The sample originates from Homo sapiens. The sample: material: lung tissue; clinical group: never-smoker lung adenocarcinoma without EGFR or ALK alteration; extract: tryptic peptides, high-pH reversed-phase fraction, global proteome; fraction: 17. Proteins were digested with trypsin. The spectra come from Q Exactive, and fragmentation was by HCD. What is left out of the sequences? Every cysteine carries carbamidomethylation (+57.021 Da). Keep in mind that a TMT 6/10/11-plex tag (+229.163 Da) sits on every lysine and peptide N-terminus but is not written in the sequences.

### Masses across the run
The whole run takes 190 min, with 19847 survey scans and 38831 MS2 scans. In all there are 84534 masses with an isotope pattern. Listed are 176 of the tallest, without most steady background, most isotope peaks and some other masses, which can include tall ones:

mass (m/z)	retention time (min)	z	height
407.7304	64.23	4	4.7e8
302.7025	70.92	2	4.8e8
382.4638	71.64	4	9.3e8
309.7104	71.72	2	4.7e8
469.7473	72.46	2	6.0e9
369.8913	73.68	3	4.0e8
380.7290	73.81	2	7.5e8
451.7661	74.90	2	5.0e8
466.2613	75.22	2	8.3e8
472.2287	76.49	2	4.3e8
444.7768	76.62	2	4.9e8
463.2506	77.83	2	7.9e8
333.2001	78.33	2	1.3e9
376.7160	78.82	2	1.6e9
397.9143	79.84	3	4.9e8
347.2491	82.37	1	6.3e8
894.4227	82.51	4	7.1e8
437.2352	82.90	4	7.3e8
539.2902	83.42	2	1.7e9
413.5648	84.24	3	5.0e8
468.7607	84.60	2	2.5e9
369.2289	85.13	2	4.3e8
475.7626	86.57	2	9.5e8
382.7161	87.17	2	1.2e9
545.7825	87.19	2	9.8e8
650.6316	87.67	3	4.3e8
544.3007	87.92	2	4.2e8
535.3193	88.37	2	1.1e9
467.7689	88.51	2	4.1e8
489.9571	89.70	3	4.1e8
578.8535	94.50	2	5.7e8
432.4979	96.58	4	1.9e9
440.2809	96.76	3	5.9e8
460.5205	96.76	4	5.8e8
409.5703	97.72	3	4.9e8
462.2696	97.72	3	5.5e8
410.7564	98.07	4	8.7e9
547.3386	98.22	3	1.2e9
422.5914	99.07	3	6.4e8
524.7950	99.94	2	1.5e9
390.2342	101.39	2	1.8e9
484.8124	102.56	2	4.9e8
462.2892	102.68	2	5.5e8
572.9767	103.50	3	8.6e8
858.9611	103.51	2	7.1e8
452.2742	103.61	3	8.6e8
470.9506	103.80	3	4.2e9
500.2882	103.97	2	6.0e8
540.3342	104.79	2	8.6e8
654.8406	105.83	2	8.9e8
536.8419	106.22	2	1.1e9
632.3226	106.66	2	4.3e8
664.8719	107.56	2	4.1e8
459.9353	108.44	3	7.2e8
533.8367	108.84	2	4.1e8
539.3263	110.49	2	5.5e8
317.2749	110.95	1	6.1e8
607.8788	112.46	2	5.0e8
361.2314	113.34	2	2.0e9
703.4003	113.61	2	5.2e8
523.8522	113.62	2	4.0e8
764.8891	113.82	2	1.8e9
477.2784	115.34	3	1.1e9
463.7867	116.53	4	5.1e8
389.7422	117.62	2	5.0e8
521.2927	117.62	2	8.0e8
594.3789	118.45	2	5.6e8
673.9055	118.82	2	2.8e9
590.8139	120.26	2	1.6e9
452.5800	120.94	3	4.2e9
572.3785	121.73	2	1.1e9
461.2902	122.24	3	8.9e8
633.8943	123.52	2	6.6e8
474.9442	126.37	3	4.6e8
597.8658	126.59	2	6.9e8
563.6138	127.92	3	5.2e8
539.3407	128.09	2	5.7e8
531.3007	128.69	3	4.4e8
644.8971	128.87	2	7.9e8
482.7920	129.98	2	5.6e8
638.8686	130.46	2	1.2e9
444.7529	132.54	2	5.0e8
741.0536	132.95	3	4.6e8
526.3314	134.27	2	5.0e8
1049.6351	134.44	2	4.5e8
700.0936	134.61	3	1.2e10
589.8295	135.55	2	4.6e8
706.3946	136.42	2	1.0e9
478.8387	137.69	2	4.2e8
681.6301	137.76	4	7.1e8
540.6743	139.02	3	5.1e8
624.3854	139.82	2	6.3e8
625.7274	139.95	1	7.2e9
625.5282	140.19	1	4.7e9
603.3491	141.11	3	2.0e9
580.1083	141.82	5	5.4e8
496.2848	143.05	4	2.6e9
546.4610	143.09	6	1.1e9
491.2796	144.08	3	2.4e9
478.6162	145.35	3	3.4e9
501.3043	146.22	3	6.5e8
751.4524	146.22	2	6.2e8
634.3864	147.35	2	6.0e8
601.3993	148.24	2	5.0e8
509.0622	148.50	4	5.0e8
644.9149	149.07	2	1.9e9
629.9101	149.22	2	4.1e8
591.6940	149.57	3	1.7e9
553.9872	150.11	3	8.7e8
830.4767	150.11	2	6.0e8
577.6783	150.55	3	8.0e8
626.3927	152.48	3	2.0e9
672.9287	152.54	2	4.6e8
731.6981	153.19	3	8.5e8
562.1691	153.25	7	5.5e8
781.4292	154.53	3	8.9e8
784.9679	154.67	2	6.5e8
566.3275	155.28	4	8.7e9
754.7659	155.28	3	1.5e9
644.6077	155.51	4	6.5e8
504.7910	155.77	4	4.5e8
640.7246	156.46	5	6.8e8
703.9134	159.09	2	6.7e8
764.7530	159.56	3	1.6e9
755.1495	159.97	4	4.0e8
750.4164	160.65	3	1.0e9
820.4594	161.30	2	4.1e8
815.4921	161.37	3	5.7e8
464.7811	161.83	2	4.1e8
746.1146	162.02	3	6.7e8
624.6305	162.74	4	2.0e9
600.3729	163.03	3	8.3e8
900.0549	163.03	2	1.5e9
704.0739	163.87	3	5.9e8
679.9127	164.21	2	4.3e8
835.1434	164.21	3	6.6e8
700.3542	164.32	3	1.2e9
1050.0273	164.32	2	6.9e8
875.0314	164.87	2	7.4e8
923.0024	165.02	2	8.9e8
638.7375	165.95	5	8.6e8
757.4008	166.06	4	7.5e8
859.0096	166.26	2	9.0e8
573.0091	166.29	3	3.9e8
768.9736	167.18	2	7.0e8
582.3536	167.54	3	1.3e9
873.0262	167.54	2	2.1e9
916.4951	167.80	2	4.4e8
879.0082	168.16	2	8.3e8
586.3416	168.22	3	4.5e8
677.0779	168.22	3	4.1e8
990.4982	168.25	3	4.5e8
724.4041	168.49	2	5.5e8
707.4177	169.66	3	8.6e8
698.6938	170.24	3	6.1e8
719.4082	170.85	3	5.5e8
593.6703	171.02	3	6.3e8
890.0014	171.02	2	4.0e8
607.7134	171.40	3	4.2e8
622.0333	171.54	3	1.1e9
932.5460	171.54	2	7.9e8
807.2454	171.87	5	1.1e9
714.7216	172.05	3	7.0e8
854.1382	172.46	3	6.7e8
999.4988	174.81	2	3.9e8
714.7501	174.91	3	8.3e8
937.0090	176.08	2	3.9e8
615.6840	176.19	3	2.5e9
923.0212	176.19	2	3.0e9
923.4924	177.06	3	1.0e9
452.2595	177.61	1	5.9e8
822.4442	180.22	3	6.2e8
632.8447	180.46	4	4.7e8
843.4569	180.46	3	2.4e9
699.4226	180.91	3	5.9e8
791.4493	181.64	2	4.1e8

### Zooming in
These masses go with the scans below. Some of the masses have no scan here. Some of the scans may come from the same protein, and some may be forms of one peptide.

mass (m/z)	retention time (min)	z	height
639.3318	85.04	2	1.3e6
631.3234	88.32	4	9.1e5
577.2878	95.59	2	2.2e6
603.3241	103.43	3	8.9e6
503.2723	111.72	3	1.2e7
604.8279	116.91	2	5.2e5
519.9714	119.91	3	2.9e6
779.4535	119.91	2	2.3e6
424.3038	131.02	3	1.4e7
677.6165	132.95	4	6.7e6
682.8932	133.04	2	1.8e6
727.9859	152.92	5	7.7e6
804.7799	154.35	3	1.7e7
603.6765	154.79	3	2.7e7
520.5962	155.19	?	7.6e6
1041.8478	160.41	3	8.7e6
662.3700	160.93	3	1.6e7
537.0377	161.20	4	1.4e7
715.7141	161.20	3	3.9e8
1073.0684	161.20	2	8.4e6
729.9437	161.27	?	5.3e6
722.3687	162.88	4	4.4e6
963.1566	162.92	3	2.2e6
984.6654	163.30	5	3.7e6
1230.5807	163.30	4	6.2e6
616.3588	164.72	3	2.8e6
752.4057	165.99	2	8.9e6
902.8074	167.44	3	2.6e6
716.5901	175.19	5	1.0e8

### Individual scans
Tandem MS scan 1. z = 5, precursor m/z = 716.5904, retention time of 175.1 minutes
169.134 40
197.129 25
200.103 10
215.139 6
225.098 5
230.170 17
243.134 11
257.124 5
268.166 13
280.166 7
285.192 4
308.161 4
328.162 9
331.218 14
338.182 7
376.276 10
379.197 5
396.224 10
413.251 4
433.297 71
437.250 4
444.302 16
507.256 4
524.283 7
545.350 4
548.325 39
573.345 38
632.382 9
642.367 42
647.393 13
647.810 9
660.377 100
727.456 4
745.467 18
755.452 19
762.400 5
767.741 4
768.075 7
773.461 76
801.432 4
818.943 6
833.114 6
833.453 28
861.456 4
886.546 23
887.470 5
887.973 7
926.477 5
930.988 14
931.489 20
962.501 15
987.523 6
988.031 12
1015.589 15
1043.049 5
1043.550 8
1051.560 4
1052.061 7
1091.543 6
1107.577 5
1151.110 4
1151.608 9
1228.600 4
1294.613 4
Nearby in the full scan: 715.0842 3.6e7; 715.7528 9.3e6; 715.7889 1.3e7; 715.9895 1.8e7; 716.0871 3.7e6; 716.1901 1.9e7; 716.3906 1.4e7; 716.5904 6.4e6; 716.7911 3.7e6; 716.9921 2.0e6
What each peak is:
376.276	y1 +K
433.297	y2 +G
548.325	y3 +D
647.393	y4 +V
833.453	y6 +GE
962.501	y7 +E
1091.543	y8 +E
1228.600	y9 +H
331.218	b1 +T
444.302	b2 +I
573.345	b3 +E
660.377	b4 +S
773.461	b5 +I
886.546	b6 +L
1015.589	b7 +E
642.367	b4-H2O
755.452	b5-H2O
545.350	a3
632.382	a4
745.467	a5
169.134	internal PV-CO
197.129	internal PV
200.103	internal AQ
215.139	internal IE-CO
225.098	internal SH
243.134	internal IE
257.124	internal QQ
268.166	internal PVA
328.162	internal AQQ
338.182	internal ISH
396.224	internal PVAQ
437.250	internal SHLV
524.283	internal PVAQQ
230.170	tag ion
Ranked matches: {"TIESILEPVAQQISHLVIM[+15.9949]HEEGEVDGK isolated at M+3": "fairly high", "TIESILEP[+15.9949]VAQQISHLVIMHEEGEVDGK isolated at M+3": "very low"}
Protein: Vinculin (VCL, P18206)

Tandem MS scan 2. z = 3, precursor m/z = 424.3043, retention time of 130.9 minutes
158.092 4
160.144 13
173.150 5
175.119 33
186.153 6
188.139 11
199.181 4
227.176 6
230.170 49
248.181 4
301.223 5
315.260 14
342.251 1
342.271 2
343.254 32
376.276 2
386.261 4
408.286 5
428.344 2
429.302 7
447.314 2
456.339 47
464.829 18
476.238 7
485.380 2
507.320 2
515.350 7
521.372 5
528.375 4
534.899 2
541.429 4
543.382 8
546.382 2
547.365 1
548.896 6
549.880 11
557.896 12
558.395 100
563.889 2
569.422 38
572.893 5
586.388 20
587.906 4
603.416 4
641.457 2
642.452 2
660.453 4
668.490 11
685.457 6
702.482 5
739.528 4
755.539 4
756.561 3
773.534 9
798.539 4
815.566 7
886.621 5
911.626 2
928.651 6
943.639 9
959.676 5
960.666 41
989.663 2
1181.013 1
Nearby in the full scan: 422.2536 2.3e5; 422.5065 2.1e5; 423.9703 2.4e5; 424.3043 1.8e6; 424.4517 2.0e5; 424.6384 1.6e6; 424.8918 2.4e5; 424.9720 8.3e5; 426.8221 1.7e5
What each peak is:
175.119	y1 +R
603.416	y3 +AK
702.482	y4 +V
815.566	y5 +L
408.286	y5^2
928.651	y6 +L
464.829	y6^2
343.254	b1 +I
456.339	b2 +L
569.422	b3 +L
668.490	b4 +V
739.528	b5 +A
548.896	b6^2 +K
158.092	y1-NH3
515.350	y2-NH3
586.388	y3-NH3
685.457	y4-NH3
798.539	y5-NH3
911.626	y6-NH3
315.260	a1
428.344	a2
541.429	a3
199.181	internal LL-CO
227.176	internal LL
429.302	internal AK
528.375	internal VAK
641.457	internal LVAK
230.170	tag ion
Ranked matches: {"ILLVAKR": "high"}
Protein: Vinculin (VCL, P18206)

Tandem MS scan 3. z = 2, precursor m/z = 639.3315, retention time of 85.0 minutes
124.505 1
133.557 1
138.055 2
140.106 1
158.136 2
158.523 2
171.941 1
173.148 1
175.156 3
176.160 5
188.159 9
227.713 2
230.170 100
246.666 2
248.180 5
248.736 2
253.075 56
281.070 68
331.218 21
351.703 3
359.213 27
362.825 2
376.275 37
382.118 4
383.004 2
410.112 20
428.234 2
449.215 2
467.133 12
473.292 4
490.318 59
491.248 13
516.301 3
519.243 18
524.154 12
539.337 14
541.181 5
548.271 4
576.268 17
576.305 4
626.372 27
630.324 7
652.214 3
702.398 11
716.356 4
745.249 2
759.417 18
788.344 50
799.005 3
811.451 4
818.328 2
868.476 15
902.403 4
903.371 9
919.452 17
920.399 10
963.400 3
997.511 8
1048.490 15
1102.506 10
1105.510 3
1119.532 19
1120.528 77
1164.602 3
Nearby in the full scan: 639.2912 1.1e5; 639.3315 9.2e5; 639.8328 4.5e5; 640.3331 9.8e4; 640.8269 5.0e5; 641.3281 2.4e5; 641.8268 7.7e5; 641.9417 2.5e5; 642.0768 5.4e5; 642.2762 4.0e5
What each peak is:
376.275	y1 +K
490.318	y2 +N
702.398	y4 +PD
351.703	y4^2
759.417	y5 +G
919.452	y6 +C
359.213	b1 +E
519.243	b2 +C
576.268	b3 +G
788.344	b5 +PD
473.292	y2-NH3
331.218	a1
491.248	a2
548.271	a3
630.324	prec-H2O^2
230.170	tag ion
Ranked matches: {"ECGPDNK": "high"}
Protein: Integrin alpha-3 (ITGA3, P26006)

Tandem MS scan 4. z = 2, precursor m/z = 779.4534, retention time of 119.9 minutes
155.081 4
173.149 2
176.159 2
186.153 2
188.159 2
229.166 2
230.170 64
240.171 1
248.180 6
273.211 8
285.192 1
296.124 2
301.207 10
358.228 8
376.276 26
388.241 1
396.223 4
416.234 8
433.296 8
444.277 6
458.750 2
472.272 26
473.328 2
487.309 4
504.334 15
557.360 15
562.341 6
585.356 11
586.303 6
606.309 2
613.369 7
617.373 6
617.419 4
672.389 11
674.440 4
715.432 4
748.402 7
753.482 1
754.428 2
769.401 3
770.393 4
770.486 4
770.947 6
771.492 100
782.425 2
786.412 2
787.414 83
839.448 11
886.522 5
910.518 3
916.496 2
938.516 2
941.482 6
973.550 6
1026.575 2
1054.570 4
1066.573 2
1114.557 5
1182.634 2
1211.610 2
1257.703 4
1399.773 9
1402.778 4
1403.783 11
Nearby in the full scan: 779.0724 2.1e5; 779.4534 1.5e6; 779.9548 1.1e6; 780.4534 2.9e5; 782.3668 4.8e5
What each peak is:
376.276	y1 +K
504.334	y2 +Q
617.419	y3 +L
674.440	y4 +G
771.492	y5 +P
886.522	y6 +D
973.550	y7 +S
1257.703	y10 +GNI
301.207	b1 +A
358.228	b2 +G
472.272	b3 +N
585.356	b4 +I
672.389	b5 +S
787.414	b6 +D
941.482	b8 +PG
1054.570	b9 +L
1182.634	b10 +Q
487.309	y2-NH3
769.401	b6-H2O
770.393	b6-NH3
273.211	a1
444.277	a3
557.360	a4
1026.575	a9
770.947	prec-NH3^2
155.081	internal PG
396.223	internal PGLQ
230.170	tag ion
Ranked matches: {"AGNISDPGLQK": "high"}
Protein: Vinculin (VCL, P18206)

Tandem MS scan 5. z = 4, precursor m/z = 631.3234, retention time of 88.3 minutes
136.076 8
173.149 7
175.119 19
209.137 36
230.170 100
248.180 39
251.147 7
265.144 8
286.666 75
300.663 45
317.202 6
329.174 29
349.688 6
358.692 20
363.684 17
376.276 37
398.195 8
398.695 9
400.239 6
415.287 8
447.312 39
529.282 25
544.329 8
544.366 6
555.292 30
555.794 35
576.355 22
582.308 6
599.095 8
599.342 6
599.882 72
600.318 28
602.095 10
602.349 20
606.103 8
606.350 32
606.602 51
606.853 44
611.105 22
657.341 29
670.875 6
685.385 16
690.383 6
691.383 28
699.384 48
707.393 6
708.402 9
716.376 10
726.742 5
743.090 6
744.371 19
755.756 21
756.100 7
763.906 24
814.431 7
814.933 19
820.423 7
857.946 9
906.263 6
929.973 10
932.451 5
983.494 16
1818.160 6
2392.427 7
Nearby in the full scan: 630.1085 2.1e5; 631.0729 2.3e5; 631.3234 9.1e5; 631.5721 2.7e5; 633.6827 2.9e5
What each peak is:
376.276	y1 +K
447.312	y2 +A
576.355	y3 +E
691.383	y4 +D
820.423	y5 +E
983.494	y6 +Y
670.875	y7^2 +K
699.384	y8^2 +G
763.906	y9^2 +E
814.431	y10^2 +T
857.946	y11^2 +S
929.973	y13^2 +GS
317.202	b1 +S
690.383	y8-H2O^2
400.239	b2-CH4SO
529.282	b3-CH4SO
600.318	b4-CH4SO
657.341	b5-CH4SO
744.371	b6-CH4SO
932.451	b8-CH4SO
544.329	internal EGK
707.393	internal EGKY
136.076	imm(Y)
230.170	tag ion
Ranked matches: {"SM[+15.9949]EAGSSTEGKYEDEAK": "fairly high"}
Protein: Solute carrier family 23 member 2 (SLC23A2, Q9UGH3)

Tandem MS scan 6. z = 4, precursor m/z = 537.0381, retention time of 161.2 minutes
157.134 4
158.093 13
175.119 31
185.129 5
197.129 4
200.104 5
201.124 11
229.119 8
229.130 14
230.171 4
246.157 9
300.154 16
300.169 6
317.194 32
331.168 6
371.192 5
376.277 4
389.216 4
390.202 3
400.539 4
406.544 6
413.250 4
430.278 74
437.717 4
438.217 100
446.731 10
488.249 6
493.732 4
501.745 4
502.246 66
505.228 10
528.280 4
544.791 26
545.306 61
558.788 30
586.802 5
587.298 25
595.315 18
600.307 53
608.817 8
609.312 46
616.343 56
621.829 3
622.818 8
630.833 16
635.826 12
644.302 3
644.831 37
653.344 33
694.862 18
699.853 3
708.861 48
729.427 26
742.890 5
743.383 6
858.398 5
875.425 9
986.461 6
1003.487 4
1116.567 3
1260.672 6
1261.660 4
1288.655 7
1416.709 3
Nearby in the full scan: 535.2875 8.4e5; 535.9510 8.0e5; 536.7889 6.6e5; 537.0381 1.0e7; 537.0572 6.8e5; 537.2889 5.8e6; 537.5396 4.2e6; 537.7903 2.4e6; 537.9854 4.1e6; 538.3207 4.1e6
What each peak is:
175.119	y1 +R
246.157	y2 +A
317.194	y3 +A
430.278	y4 +L
545.306	y5 +D
616.343	y6 +A
729.427	y7 +L
390.202	b1 +C
505.228	b2 +D
331.168	b3^2 +R
875.425	b5 +VD
438.217	b5^2
1003.487	b6 +Q
502.246	b6^2
1116.567	b7 +L
558.788	b7^2
609.312	b8^2 +T
1288.655	b9 +A
644.831	b9^2
1416.709	b10 +Q
708.861	b10^2
158.093	y1-NH3
229.130	y2-NH3
300.169	y3-NH3
413.250	y4-NH3
528.280	y5-NH3
644.302	b3-NH3
858.398	b5-NH3
986.461	b6-NH3
493.732	b6-NH3^2
600.307	b8-H2O^2
635.826	b9-H2O^2
699.853	b10-H2O^2
157.134	internal LA-CO
185.129	internal LA
200.104	internal AQ
201.124	internal DL-CO
229.119	internal DL
300.154	internal LAD
371.192	internal ADLA
230.171	tag ion
Ranked matches: {"CDRVDQLTAQLADLAAR": "high"}
Protein: Vinculin (VCL, P18206)

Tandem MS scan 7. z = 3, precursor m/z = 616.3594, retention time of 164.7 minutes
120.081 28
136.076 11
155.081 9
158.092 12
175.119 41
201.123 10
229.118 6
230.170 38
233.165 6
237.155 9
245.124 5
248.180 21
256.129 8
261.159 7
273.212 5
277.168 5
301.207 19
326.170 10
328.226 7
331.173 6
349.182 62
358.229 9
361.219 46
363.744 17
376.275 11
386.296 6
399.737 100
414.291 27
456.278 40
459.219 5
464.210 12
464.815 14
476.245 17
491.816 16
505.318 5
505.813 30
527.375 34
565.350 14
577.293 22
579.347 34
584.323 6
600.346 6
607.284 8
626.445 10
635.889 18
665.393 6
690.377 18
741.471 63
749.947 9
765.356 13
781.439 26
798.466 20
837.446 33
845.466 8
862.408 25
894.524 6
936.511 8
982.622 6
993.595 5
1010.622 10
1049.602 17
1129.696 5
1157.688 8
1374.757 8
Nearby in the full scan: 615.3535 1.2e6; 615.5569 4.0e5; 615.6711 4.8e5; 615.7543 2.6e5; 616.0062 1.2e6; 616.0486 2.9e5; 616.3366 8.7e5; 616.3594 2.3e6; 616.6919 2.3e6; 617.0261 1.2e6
What each peak is:
175.119	y1 +R
349.182	y3 +SS
464.210	y4 +D
577.293	y5 +I
690.377	y6 +I
837.446	y7 +F
936.511	y8 +V
1049.602	y9 +L
1374.757	y12 +PLD
237.155	b2^2 +SR
798.466	b5 +PLD
399.737	b5^2
456.278	b6^2 +L
1010.622	b7 +V
505.813	b7^2
1157.688	b8 +F
579.347	b8^2
635.889	b9^2 +I
749.947	b11^2 +ID
158.092	y1-NH3
245.124	y2-NH3
331.173	y3-H2O
277.168	b3-NH3^2
781.439	b5-NH3
894.524	b6-NH3
993.595	b7-NH3
982.622	a7
1129.696	a8
201.123	internal LD-CO
229.118	internal LD
233.165	internal FI-CO
261.159	internal FI
326.170	internal PLD
120.081	imm(F)
230.170	tag ion
Ranked matches: {"SRPLDLVFIIDSSR": "high"}
Protein: Matrilin-3 (MATN3, O15232)
Apparently also in the isolation window: AILVDLEPGTMDSVR, 3+, precursor 615.67. Ions: y3 361.219, b2 414.291, y4 476.245, b3 527.375, y5 607.284, b4 626.445, b5 741.471, y7 765.356, y8 862.408

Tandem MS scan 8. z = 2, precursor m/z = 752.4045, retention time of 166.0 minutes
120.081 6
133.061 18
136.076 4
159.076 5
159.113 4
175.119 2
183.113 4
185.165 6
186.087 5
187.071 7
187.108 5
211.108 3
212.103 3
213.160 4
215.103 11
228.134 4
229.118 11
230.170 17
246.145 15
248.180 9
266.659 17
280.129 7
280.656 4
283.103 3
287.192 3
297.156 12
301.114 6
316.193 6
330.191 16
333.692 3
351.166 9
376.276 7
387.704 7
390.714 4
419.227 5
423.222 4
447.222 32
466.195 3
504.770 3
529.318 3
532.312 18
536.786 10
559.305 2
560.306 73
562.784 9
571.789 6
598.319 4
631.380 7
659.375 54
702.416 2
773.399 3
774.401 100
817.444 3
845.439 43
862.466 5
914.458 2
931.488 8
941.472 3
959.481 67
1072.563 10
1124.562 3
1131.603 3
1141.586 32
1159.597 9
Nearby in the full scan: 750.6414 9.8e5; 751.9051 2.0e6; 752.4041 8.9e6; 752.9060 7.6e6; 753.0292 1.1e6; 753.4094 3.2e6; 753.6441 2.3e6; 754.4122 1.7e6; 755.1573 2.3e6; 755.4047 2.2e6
What each peak is:
133.061	y1 +N
246.145	y2 +L
287.192	b1 +G
447.222	b2 +C
560.306	b3 +I
659.375	b4 +V
774.401	b5 +D
845.439	b6 +A
959.481	b7 +N
1072.563	b8 +L
1159.597	b9 +S
228.134	y2-H2O
229.118	y2-NH3
941.472	b7-H2O
1141.586	b9-H2O
419.227	a2
532.312	a3
631.380	a4
817.444	a6
931.488	a7
1131.603	a9
159.076	internal DA-CO
159.113	internal SV-CO
185.165	internal IV-CO
186.087	internal AN
187.071	internal DA
187.108	internal SV
213.160	internal IV
215.103	internal VD
301.114	internal DAN
230.170	tag ion
Ranked matches: {"GCIVDANLSVLN": "high"}
Protein: Small ribosomal subunit protein eS6 (RPS6, P62753)

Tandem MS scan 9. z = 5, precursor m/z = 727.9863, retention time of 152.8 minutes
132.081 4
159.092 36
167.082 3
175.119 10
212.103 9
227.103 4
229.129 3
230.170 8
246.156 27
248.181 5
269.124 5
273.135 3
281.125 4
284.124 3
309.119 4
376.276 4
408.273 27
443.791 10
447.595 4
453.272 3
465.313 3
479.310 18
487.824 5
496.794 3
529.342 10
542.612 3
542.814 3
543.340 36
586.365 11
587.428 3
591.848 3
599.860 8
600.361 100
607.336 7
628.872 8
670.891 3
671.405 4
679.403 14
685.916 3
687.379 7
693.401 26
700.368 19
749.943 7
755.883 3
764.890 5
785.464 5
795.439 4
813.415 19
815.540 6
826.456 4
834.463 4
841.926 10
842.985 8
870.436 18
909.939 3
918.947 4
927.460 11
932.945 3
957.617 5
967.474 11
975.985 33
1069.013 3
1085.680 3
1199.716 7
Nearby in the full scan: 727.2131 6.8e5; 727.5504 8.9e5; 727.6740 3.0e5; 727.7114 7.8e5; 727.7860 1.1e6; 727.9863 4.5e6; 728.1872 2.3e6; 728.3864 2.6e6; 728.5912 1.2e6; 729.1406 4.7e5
What each peak is:
175.119	y1 +R
246.156	y2 +A
687.379	y7
542.814	y10^2 +QIR
607.336	y11^2 +E
700.368	y13^2 +GE
764.890	y14^2 +E
813.415	y15^2 +P
542.612	y15^3
841.926	y16^2 +G
870.436	y17^2 +G
927.460	y18^2 +N
975.985	y19^2 +P
1069.013	y21^2 +AD
587.428	b1 +K
815.540	b3 +ID
408.273	b3^2
443.791	b4^2 +A
957.617	b5 +A
479.310	b5^2
1085.680	b6 +Q
543.340	b6^2
1199.716	b7 +N
600.361	b7^2
693.401	b8^2 +W
749.943	b9^2 +L
785.464	b10^2 +A
229.129	y2-NH3
826.456	y8-NH3
755.883	y14-H2O^2
918.947	y18-NH3^2
967.474	y19-NH3^2
591.848	b7-NH3^2
834.463	b11-NH3^2
212.103	internal PN
227.103	internal PE
269.124	internal PNG
284.124	internal ADP
159.092	imm(W)
230.170	tag ion
Ranked matches: {"KIDAAQNWLADPNGGPEGEEQIRGALAEAR isolated at M+1": "high"}
Protein: Vinculin (VCL, P18206)

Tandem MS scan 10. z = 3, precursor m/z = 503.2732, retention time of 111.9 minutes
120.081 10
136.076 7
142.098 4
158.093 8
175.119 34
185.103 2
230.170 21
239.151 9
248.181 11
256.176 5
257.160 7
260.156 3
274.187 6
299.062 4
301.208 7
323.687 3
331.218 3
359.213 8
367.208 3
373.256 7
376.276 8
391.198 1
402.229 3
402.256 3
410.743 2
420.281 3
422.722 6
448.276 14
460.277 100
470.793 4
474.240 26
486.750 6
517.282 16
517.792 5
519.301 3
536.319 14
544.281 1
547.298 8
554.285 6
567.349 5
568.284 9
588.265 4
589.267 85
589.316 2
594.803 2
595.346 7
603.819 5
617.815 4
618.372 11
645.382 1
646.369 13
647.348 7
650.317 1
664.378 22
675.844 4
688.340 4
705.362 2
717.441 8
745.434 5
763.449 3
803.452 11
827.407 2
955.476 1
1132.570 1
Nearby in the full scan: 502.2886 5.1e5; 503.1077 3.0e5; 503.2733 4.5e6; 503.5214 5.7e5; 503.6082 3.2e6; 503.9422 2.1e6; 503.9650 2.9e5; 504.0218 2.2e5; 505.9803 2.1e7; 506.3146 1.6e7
What each peak is:
175.119	y1 +R
274.187	y2 +V
373.256	y3 +V
536.319	y4 +Y
664.378	y5 +Q
410.743	y6^2 +R
460.277	y7^2 +V
517.792	y8^2 +D
359.213	b1 +E
474.240	b2 +D
589.267	b3 +D
688.340	b4 +V
422.722	b5^2 +R
486.750	b6^2 +Q
568.284	b7^2 +Y
617.815	b8^2 +V
158.093	y1-NH3
256.176	y2-H2O
257.160	y2-NH3
647.348	y5-NH3
803.452	y6-NH3
402.229	y6-NH3^2
1132.570	y9-NH3
827.407	b5-NH3
955.476	b6-NH3
331.218	a1
391.198	internal QYV
547.298	internal VRQY
136.076	imm(Y)
230.170	tag ion
Ranked matches: {"EDDVRQYVVR": "high"}
Protein: Small ribosomal subunit protein eS6 (RPS6, P62753)

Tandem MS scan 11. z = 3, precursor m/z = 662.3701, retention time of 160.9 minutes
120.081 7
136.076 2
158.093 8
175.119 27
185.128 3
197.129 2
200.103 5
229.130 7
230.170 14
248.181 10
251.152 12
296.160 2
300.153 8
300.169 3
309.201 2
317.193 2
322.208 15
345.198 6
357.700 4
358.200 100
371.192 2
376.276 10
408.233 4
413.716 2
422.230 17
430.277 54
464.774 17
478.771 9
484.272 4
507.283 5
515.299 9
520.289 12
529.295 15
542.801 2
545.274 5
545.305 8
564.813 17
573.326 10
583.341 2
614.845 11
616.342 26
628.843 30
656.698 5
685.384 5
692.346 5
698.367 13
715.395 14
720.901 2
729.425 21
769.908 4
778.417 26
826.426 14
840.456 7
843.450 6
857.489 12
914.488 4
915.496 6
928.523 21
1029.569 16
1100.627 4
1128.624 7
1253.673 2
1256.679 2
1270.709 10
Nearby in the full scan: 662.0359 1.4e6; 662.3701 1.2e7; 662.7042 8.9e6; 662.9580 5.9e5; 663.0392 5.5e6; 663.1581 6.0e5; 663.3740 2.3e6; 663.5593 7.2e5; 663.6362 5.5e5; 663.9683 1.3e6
Relative to scan 6, this peptide measures about 160.03 Da lighter. The peaks in common include scan 6's y1, y3, y4, y5, y6 and y7. Shifted by that mass, divided by the ion's charge: scan 6's b2 to 345.198 (b1 here), b3^2 to 251.152 (b2^2 here), b5 to 715.395 (b4 here), b5^2 to 358.200 (b4^2 here), b6 to 843.450 (b5 here).
What each peak is:
175.119	y1 +R
317.193	y3 +AA
430.277	y4 +L
545.305	y5 +D
616.342	y6 +A
729.425	y7 +L
857.489	y8 +Q
928.523	y9 +A
1029.569	y10 +T
1270.709	y12 +QL
345.198	b1 +D
251.152	b2^2 +R
715.395	b4 +VD
358.200	b4^2
843.450	b5 +Q
422.230	b5^2
478.771	b6^2 +L
529.295	b7^2 +T
1128.624	b8 +A
564.813	b8^2
1256.679	b9 +Q
628.843	b9^2
685.384	b10^2 +L
720.901	b11^2 +A
778.417	b12^2 +D
158.093	y1-NH3
229.130	y2-NH3
300.169	y3-NH3
840.456	y8-NH3
1253.673	y12-NH3
484.272	b2-NH3
583.341	b3-NH3
698.367	b4-NH3
826.426	b5-NH3
413.716	b5-NH3^2
520.289	b7-H2O^2
769.908	b12-NH3^2
1100.627	a8
656.698	prec-NH3^3
185.128	internal LA
200.103	internal AQ
300.153	internal LAD
371.192	internal ADLA
230.170	tag ion
Ranked matches: {"DRVDQLTAQLADLAAR": "high"}
Protein: Vinculin (VCL, P18206)

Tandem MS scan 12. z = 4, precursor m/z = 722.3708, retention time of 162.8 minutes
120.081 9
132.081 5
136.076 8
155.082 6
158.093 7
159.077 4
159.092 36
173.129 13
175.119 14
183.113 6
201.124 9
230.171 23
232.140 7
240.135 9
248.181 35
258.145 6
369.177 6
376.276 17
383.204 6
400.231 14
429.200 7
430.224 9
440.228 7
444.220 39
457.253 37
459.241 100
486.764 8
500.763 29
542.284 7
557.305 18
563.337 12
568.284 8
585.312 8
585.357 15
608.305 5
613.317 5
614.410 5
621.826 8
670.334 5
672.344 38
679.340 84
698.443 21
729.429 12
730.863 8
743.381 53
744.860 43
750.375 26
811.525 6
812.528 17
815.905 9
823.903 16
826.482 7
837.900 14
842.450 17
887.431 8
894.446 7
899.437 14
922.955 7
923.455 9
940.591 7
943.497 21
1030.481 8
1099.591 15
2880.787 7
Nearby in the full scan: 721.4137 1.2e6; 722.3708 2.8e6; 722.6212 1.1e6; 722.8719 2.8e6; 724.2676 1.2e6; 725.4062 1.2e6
What each peak is:
175.119	y1 +R
232.140	y2 +G
400.231	y4 +PA
457.253	y5 +G
585.312	y6 +Q
672.344	y7 +S
743.381	y8 +A
842.450	y9 +V
943.497	y10 +T
1099.591	y12 +GV
459.241	b2 +ND
613.317	b4 +PG
750.375	b5 +H
887.431	b6 +H
444.220	b6^2
500.763	b7^2 +I
557.305	b8^2 +I
621.826	b9^2 +E
679.340	b10^2 +D
744.860	b11^2 +M
837.900	b12^2 +W
894.446	b13^2 +L
922.955	b14^2 +G
158.093	y1-NH3
383.204	y4-NH3
440.228	y5-NH3
568.284	y6-NH3
670.334	b10-H2O^2
155.082	internal PG
159.077	internal AS
173.129	internal VT-CO
183.113	internal VT-H2O
201.124	internal VT
240.135	internal GVT-H2O
258.145	internal GVT
429.200	internal PGHH
542.284	internal PGHHI
159.092	imm(W)
230.171	tag ion
923.455	b14^2 iso1
Ranked matches: {"NDPGHHIIEDMWLGVTVASQGPAGR": "high"}
Protein: Integrin alpha-3 (ITGA3, P26006)

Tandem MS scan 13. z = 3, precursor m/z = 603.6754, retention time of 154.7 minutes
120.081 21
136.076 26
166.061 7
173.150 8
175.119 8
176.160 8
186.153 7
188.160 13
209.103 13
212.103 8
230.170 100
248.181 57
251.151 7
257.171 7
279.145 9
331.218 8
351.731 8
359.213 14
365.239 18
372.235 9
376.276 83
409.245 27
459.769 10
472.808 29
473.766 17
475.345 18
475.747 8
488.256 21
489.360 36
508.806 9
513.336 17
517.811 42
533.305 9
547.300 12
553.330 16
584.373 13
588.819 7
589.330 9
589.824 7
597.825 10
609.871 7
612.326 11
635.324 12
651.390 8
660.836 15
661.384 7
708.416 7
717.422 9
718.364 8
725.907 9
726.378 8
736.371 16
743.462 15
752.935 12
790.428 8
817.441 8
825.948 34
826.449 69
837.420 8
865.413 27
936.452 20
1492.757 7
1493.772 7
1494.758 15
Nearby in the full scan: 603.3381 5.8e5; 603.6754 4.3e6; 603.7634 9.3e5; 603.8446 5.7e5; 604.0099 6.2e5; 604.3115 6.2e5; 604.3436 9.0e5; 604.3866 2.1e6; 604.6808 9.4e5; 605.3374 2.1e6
What each peak is:
376.276	y1 +K
489.360	y2 +L
472.808	y6^2
661.384	y9^2 +FTE
725.907	y10^2 +E
359.213	b1 +E
488.256	b2 +E
635.324	b3 +F
736.371	b4 +T
865.413	b5 +E
936.452	b6 +A
660.836	b9^2 +LRD
743.462	y4-NH3
372.235	y4-NH3^2
718.364	b4-H2O
331.218	a1
837.420	a5
120.081	imm(F)
230.170	tag ion
Ranked matches: {"EEFTEALRDLK": "high"}
Protein: Tripeptidyl-peptidase 2 (TPP2, P29144)

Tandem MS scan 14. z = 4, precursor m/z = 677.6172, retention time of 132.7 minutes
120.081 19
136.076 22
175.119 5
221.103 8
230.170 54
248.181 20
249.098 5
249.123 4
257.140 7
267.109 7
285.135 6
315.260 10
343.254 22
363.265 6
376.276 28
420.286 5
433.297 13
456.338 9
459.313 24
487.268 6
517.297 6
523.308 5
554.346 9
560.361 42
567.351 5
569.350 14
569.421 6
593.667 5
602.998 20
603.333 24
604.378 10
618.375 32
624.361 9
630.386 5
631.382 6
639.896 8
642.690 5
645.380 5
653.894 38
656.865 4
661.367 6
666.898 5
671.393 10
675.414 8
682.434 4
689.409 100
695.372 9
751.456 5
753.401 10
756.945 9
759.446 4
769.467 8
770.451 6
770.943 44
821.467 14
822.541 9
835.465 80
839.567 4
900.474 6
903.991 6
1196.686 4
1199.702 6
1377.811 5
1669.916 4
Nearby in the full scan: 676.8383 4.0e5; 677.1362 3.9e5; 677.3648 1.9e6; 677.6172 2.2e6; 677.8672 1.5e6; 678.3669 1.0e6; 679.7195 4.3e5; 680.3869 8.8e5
What each peak is:
376.276	y1 +K
523.308	y2 +M[+15.9949]
624.361	y3 +T
753.401	y4 +E
900.474	y5 +F
343.254	b1 +I
456.338	b2 +L
569.421	b3 +L
363.265	b4^2 +R
839.567	b5 +N
420.286	b5^2
554.346	b8^2 +PGN
618.375	b9^2 +Q
653.894	b10^2 +A
1377.811	b11 +A
689.409	b11^2
770.943	b12^2 +Y
1669.916	b13 +E
835.465	b13^2
903.991	b14^2 +H
602.998	b14^3
459.313	y2-CH4SO
560.361	y3-CH4SO
822.541	b5-NH3
645.380	b10-NH3^2
315.260	a1
661.367	prec-CH4SO^4
249.098	internal EH-H2O
257.140	internal HF-CO
267.109	internal EH
285.135	internal HF
120.081	imm(F)
136.076	imm(Y)
230.170	tag ion
603.333	b14^3 iso1
Ranked matches: {"ILLRNPGNQAAYEHFETM[+15.9949]K isolated at M+1": "high"}
Protein: Vinculin (VCL, P18206)

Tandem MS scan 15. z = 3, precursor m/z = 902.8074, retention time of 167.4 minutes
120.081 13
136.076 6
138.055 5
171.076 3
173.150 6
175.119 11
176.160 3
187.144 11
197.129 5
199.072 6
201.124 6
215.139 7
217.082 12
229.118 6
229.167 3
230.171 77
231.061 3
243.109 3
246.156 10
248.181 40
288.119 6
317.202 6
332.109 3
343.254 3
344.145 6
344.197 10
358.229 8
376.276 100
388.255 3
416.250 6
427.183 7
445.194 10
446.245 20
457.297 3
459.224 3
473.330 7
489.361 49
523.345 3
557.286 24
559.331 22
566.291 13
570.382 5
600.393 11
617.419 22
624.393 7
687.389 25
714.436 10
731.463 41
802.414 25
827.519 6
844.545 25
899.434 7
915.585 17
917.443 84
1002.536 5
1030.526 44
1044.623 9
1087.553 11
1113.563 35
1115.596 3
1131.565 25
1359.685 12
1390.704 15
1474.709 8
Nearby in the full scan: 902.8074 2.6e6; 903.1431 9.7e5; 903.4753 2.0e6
What each peak is:
376.276	y1 +K
489.361	y2 +L
617.419	y3 +Q
731.463	y4 +N
844.545	y5 +L
915.585	y6 +A
1044.623	y7 +E
317.202	b1 +S
446.245	b2 +E
559.331	b3 +L
687.389	b4 +Q
802.414	b5 +D
917.443	b6 +D
1030.526	b7 +L
1131.565	b8 +T
1359.685	b10 +LD
1474.709	b11 +D
600.393	y3-NH3
714.436	y4-NH3
827.519	y5-NH3
899.434	b6-H2O
1113.563	b8-H2O
1002.536	a7
187.144	internal LT-CO
197.129	internal LT-H2O
199.072	internal DT-H2O
201.124	internal DL-CO
215.139	internal LT
217.082	internal DT
229.118	internal DL
231.061	internal DD
243.109	internal NQ
288.119	internal SEA
332.109	internal DDT
344.145	internal DDL
445.194	internal DDLT
230.171	tag ion
Ranked matches: {"SELQDDLTLDDTSEALNQLK": "high"}
Protein: Rho GTPase-activating protein 1 (ARHGAP1, Q07960)

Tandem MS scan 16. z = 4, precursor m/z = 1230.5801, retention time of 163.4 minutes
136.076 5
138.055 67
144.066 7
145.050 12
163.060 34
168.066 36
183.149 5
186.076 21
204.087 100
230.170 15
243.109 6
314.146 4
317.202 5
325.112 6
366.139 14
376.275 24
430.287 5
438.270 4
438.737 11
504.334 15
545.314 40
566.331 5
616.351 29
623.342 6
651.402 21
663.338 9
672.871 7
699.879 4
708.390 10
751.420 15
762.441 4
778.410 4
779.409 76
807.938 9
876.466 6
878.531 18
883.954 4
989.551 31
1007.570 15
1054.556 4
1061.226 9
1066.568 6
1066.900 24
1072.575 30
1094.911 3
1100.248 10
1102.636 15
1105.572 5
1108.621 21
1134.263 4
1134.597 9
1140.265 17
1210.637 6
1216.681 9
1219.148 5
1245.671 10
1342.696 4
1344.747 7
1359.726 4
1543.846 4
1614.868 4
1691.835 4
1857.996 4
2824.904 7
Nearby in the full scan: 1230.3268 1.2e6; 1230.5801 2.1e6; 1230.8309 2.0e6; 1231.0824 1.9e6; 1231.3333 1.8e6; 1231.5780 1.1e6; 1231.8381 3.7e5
What each peak is:
376.275	y1 +K
504.334	y2 +Q
651.402	y3 +F
878.531	y5 +VQ
1007.570	y6 +E
1108.621	y7 +T
1245.671	y8 +H
623.342	y8^2
1359.726	y9 +N
317.202	b1 +S
430.287	b2 +L
545.314	b3 +D
616.351	b4 +A
779.409	b5 +Y
876.466	b6 +P
989.551	b7 +I
1102.636	b8 +L
1216.681	b9 +N
1344.747	b10 +Q
1543.846	b12 +AQ
1614.868	b13 +A
1054.556	b17^2
762.441	y4-NH3
1342.696	y9-NH3
1105.572	y17-NH3^2
751.420	a5
138.055	ox HexNAc fragment
144.066	ox HexNAc fragment
168.066	ox HexNAc-2H2O
186.076	ox HexNAc-H2O
204.087	ox HexNAc
366.139	ox HexHexNAc
1072.575	Y0^3
1140.265	Y1^3
243.109	internal NQ
314.146	internal NQA
438.270	internal PILN
566.331	internal PILNQ
136.076	imm(Y)
230.170	tag ion
Ranked matches: {"SLDAYPILNQAQALEN[+1702.5813]HTEVQFQK isolated at M+1": "fairly high"}
Protein: Integrin alpha-3 (ITGA3, P26006)

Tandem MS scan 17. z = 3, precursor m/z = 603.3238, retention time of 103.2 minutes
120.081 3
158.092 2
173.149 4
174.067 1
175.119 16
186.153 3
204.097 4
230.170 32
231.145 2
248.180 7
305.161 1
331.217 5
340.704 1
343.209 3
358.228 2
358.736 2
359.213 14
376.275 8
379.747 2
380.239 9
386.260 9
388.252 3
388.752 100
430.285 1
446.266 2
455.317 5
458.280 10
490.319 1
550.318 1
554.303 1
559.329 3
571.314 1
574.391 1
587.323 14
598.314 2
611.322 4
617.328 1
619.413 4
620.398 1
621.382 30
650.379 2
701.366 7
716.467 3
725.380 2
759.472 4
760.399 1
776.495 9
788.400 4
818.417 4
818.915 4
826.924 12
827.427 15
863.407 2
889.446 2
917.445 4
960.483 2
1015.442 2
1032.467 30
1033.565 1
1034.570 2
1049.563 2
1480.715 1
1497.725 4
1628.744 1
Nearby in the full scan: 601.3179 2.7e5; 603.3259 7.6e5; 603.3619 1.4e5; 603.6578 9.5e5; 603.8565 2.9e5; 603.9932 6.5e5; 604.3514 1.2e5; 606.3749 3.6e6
What each peak is:
175.119	y1 +R
776.495	y4 +PKF
388.752	y4^2
446.266	y5^2 +D
554.303	y7^2 +SE
611.322	y8^2 +N
725.380	y10^2 +VE
359.213	b1 +E
458.280	b2 +V
587.323	b3 +E
701.366	b4 +N
788.400	b5 +S
917.445	b6 +E
1032.467	b7 +D
158.092	y1-NH3
305.161	y2-NH3
759.472	y4-NH3
380.239	y4-NH3^2
1015.442	b7-NH3
331.217	a1
430.285	a2
559.329	a3
760.399	a5
889.446	a6
455.317	internal PK
120.081	imm(F)
230.170	tag ion
Ranked matches: {"EVENSEDPKFR": "high"}
Protein: Vinculin (VCL, P18206)

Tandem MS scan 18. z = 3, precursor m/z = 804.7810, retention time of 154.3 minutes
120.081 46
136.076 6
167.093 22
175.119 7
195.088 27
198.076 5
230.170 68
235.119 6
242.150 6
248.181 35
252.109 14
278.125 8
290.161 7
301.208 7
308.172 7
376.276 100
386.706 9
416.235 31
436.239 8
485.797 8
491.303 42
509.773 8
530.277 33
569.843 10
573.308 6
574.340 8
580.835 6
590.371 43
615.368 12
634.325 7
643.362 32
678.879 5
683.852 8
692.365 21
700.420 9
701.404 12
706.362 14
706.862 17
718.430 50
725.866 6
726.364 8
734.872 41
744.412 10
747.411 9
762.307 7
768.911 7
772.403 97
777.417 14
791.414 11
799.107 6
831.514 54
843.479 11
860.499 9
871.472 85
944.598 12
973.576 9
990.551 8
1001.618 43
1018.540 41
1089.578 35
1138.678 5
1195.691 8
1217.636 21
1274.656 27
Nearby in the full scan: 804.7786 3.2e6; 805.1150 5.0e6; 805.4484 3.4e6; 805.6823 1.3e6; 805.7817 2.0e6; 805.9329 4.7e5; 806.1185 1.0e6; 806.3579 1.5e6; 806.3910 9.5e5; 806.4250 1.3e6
What each peak is:
376.276	y1 +K
491.303	y2 +D
590.371	y3 +V
718.430	y4 +Q
831.514	y5 +I
944.598	y6 +I
1001.618	y7 +G
1138.678	y8 +H
569.843	y8^2
1195.691	y9 +G
301.208	b1 +A
416.235	b2 +D
530.277	b3 +N
643.362	b4 +I
772.403	b5 +E
871.472	b6 +V
1018.540	b7 +F
1089.578	b8 +A
1217.636	b9 +Q
1274.656	b10 +G
706.362	b11^2 +H
734.872	b12^2 +G
791.414	b13^2 +I
700.420	y4-H2O
701.404	y4-NH3
990.551	y16-NH3^2
725.866	b12-H2O^2
726.364	b12-NH3^2
615.368	a4
744.412	a5
843.479	a6
799.107	prec-NH3^3
167.093	internal GH-CO
195.088	internal GH
242.150	internal IQ
252.109	internal GHG
308.172	internal HGI
120.081	imm(F)
230.170	tag ion
706.862	b11^2 iso1
Ranked matches: {"ADNIEVFAQGHGIIQVDK": "high"}
Protein: Tripeptidyl-peptidase 2 (TPP2, P29144)

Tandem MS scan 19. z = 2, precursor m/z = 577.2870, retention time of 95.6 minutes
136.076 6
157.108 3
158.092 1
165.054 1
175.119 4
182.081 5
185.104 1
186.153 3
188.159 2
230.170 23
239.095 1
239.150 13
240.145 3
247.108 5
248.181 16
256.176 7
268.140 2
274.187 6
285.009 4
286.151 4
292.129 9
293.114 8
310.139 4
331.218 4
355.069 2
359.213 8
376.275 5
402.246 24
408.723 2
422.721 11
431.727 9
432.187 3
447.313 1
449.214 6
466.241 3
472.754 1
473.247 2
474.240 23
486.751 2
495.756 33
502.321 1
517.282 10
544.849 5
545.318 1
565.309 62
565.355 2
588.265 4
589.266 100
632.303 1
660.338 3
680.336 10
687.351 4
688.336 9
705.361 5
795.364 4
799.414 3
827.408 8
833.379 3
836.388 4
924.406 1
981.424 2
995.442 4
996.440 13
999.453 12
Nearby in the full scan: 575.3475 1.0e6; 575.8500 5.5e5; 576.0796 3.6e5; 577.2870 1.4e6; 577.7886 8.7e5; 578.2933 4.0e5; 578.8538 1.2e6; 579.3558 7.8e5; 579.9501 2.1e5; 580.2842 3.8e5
Relative to scan 10, the neutral mass is about 354.24 Da lighter. The peaks in common include that scan's b1, b2, b3, b4, b5^2 and b6^2. Shifted by that mass: scan 10's y4 to 182.081 (y1 here), y5 to 310.139 (y2 here).
What each peak is:
182.081	y1 +Y
310.139	y2 +Q
466.241	y3 +R
565.309	y4 +V
680.336	y5 +D
795.364	y6 +D
359.213	b1 +E
474.240	b2 +D
589.266	b3 +D
688.336	b4 +V
422.721	b5^2 +R
486.751	b6^2 +Q
292.129	y2-H2O
293.114	y2-NH3
449.214	y3-NH3
827.408	b5-NH3
331.218	a1
660.338	a4
256.176	internal VR
136.076	imm(Y)
230.170	tag ion
Ranked matches: {"EDDVRQY": "high"}
Protein: Small ribosomal subunit protein eS6 (RPS6, P62753)

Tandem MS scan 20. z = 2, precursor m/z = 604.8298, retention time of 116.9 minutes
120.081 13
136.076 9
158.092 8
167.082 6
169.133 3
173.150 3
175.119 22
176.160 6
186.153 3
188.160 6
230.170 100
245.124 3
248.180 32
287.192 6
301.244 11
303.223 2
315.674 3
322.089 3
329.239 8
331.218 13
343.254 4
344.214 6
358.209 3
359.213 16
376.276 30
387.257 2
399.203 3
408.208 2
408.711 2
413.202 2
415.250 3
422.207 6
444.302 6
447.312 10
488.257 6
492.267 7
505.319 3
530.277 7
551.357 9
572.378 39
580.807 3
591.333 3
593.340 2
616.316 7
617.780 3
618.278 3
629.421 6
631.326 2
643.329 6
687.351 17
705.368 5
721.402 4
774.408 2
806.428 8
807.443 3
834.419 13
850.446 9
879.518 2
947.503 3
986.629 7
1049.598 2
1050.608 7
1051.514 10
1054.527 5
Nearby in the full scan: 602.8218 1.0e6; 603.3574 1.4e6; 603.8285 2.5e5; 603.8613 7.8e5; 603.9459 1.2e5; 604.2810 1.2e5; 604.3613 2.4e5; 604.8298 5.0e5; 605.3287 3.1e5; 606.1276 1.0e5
What each peak is:
175.119	y1 +R
593.340	y5
721.402	y6 +Q
850.446	y7 +E
359.213	b1 +E
488.257	b2 +E
616.316	b3 +Q
687.351	b4 +A
834.419	b5 +F
947.503	b6 +L
158.092	y1-NH3
245.124	y2-NH3
358.209	y3-NH3
331.218	a1
806.428	a5
120.081	imm(F)
230.170	tag ion
Ranked matches: {"EEQAFLSR": "high"}
Protein: Period circadian protein homolog 1 (PER1, O15534) (or a close relative)

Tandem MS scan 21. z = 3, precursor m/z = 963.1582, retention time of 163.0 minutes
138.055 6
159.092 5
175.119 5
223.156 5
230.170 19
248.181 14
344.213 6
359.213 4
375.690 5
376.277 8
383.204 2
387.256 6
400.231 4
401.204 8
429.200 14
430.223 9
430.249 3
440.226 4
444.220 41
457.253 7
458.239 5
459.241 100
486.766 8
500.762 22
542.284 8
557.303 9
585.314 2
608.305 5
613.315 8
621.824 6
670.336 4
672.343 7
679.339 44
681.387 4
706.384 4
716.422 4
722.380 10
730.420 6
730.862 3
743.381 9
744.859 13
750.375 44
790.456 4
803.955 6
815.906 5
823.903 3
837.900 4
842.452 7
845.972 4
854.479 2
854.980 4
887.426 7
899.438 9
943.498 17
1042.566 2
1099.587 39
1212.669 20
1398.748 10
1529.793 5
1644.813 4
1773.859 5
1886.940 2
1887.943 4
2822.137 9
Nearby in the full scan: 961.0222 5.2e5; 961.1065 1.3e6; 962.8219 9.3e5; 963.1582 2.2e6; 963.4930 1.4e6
What each peak is:
175.119	y1 +R
400.231	y4 +PAG
457.253	y5 +G
585.314	y6 +Q
672.343	y7 +S
743.381	y8 +A
842.452	y9 +V
943.498	y10 +T
1042.566	y11 +V
1099.587	y12 +G
1212.669	y13 +L
1398.748	y14 +W
1529.793	y15 +M
1644.813	y16 +D
1773.859	y17 +E
1886.940	y18 +I
344.213	b1 +N
459.241	b2 +D
613.315	b4 +PG
750.375	b5 +H
375.690	b5^2
887.426	b6 +H
444.220	b6^2
500.762	b7^2 +I
557.303	b8^2 +I
621.824	b9^2 +E
679.339	b10^2 +D
744.859	b11^2 +M
837.900	b12^2 +W
383.204	y4-NH3
440.226	y5-NH3
670.336	b10-H2O^2
722.380	a5
429.200	internal PGHH
542.284	internal PGHHI
159.092	imm(W)
230.170	tag ion
1887.943	y18 iso1
Ranked matches: {"NDPGHHIIEDMWLGVTVASQGPAGR isolated at M+1": "high"}
Protein: Integrin alpha-3 (ITGA3, P26006)

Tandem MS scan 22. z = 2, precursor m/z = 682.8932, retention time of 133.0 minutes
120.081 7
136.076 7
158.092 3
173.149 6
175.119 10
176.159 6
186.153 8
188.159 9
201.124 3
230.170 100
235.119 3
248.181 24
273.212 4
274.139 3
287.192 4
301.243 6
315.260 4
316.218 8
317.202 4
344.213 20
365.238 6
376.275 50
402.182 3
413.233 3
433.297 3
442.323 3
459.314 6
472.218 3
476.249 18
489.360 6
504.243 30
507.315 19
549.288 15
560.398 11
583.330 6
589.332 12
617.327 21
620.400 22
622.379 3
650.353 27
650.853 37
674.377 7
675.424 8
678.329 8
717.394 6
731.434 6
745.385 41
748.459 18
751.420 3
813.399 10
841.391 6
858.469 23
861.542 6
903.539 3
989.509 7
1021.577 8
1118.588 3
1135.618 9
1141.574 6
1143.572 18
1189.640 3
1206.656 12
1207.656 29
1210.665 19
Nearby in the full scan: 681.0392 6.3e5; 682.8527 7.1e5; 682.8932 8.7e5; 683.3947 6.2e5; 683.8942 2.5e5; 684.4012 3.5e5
What each peak is:
376.275	y1 +K
507.315	y2 +M
620.400	y3 +L
748.459	y4 +Q
861.542	y5 +I
1021.577	y6 +C
344.213	b1 +N
504.243	b2 +C
617.327	b3 +I
745.385	b4 +Q
858.469	b5 +L
989.509	b6 +M
731.434	y4-NH3
316.218	a1
476.249	a2
589.332	a3
717.394	a4
674.377	prec-NH3^2
402.182	internal CIQ
230.170	tag ion
Ranked matches: {"NCIQLMK": "high"}
Protein: Tripeptidyl-peptidase 2 (TPP2, P29144)

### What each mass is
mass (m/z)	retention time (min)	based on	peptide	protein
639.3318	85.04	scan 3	ECGPDNK	ITGA3
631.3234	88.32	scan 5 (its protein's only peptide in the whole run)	SM[+15.9949]EAGSSTEGKYEDEAK	SLC23A2 (rests on one peptide)
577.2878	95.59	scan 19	EDDVRQY	RPS6
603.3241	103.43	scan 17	EVENSEDPKFR	VCL
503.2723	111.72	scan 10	EDDVRQYVVR	RPS6
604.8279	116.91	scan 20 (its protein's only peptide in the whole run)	EEQAFLSR	PER1 (or a close relative) (rests on one peptide)
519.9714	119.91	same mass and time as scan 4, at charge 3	AGNISDPGLQK	VCL
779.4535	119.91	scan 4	AGNISDPGLQK	VCL
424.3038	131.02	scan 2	ILLVAKR	VCL
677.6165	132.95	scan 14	ILLRNPGNQAAYEHFETM[+15.9949]K isolated at M+1	VCL
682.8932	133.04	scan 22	NCIQLMK	TPP2
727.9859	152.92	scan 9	KIDAAQNWLADPNGGPEGEEQIRGALAEAR isolated at M+1	VCL
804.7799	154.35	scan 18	ADNIEVFAQGHGIIQVDK	TPP2
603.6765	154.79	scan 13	EEFTEALRDLK	TPP2
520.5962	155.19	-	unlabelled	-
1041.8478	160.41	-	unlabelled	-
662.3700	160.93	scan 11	DRVDQLTAQLADLAAR	VCL
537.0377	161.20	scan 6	CDRVDQLTAQLADLAAR	VCL
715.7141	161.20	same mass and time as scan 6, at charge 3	CDRVDQLTAQLADLAAR	VCL
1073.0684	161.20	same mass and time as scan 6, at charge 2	CDRVDQLTAQLADLAAR	VCL
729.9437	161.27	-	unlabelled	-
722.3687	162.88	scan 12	NDPGHHIIEDMWLGVTVASQGPAGR	ITGA3
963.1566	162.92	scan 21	NDPGHHIIEDMWLGVTVASQGPAGR isolated at M+1	ITGA3
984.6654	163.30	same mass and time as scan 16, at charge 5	SLDAYPILNQAQALEN[+1702.5813]HTEVQFQK isolated at M+1	ITGA3
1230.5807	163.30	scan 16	SLDAYPILNQAQALEN[+1702.5813]HTEVQFQK isolated at M+1	ITGA3
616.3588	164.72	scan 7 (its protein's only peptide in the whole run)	SRPLDLVFIIDSSR	MATN3 (rests on one peptide)
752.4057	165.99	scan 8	GCIVDANLSVLN	RPS6
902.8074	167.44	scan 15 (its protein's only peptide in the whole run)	SELQDDLTLDDTSEALNQLK	ARHGAP1 (rests on one peptide)
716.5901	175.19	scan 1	TIESILEPVAQQISHLVIM[+15.9949]HEEGEVDGK isolated at M+3 (site uncertain)	VCL

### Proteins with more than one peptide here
- Scans 1, 2, 4, 6, 9, 11, 14 and 17: 8 peptides of Vinculin (VCL, P18206). These scans cover residues 8-35, 387-416, 545-561, 681-699, 763-780 and 805-815 of its 1134 residues.
- Scans 3, 12, 16 and 21: 3 peptides of Integrin alpha-3 (ITGA3, P26006). These scans cover residues 112-136 and 590-620 of its 1051 residues.
- Scans 8, 10 and 19: 3 peptides of Small ribosomal subunit protein eS6 (RPS6, P62753). These scans cover residues 99-110 and 150-159 of its 249 residues.
- Scans 13, 18 and 22: 3 peptides of Tripeptidyl-peptidase 2 (TPP2, P29144). These scans cover residues 489-506, 1019-1029 and 1217-1223 of its 1249 residues.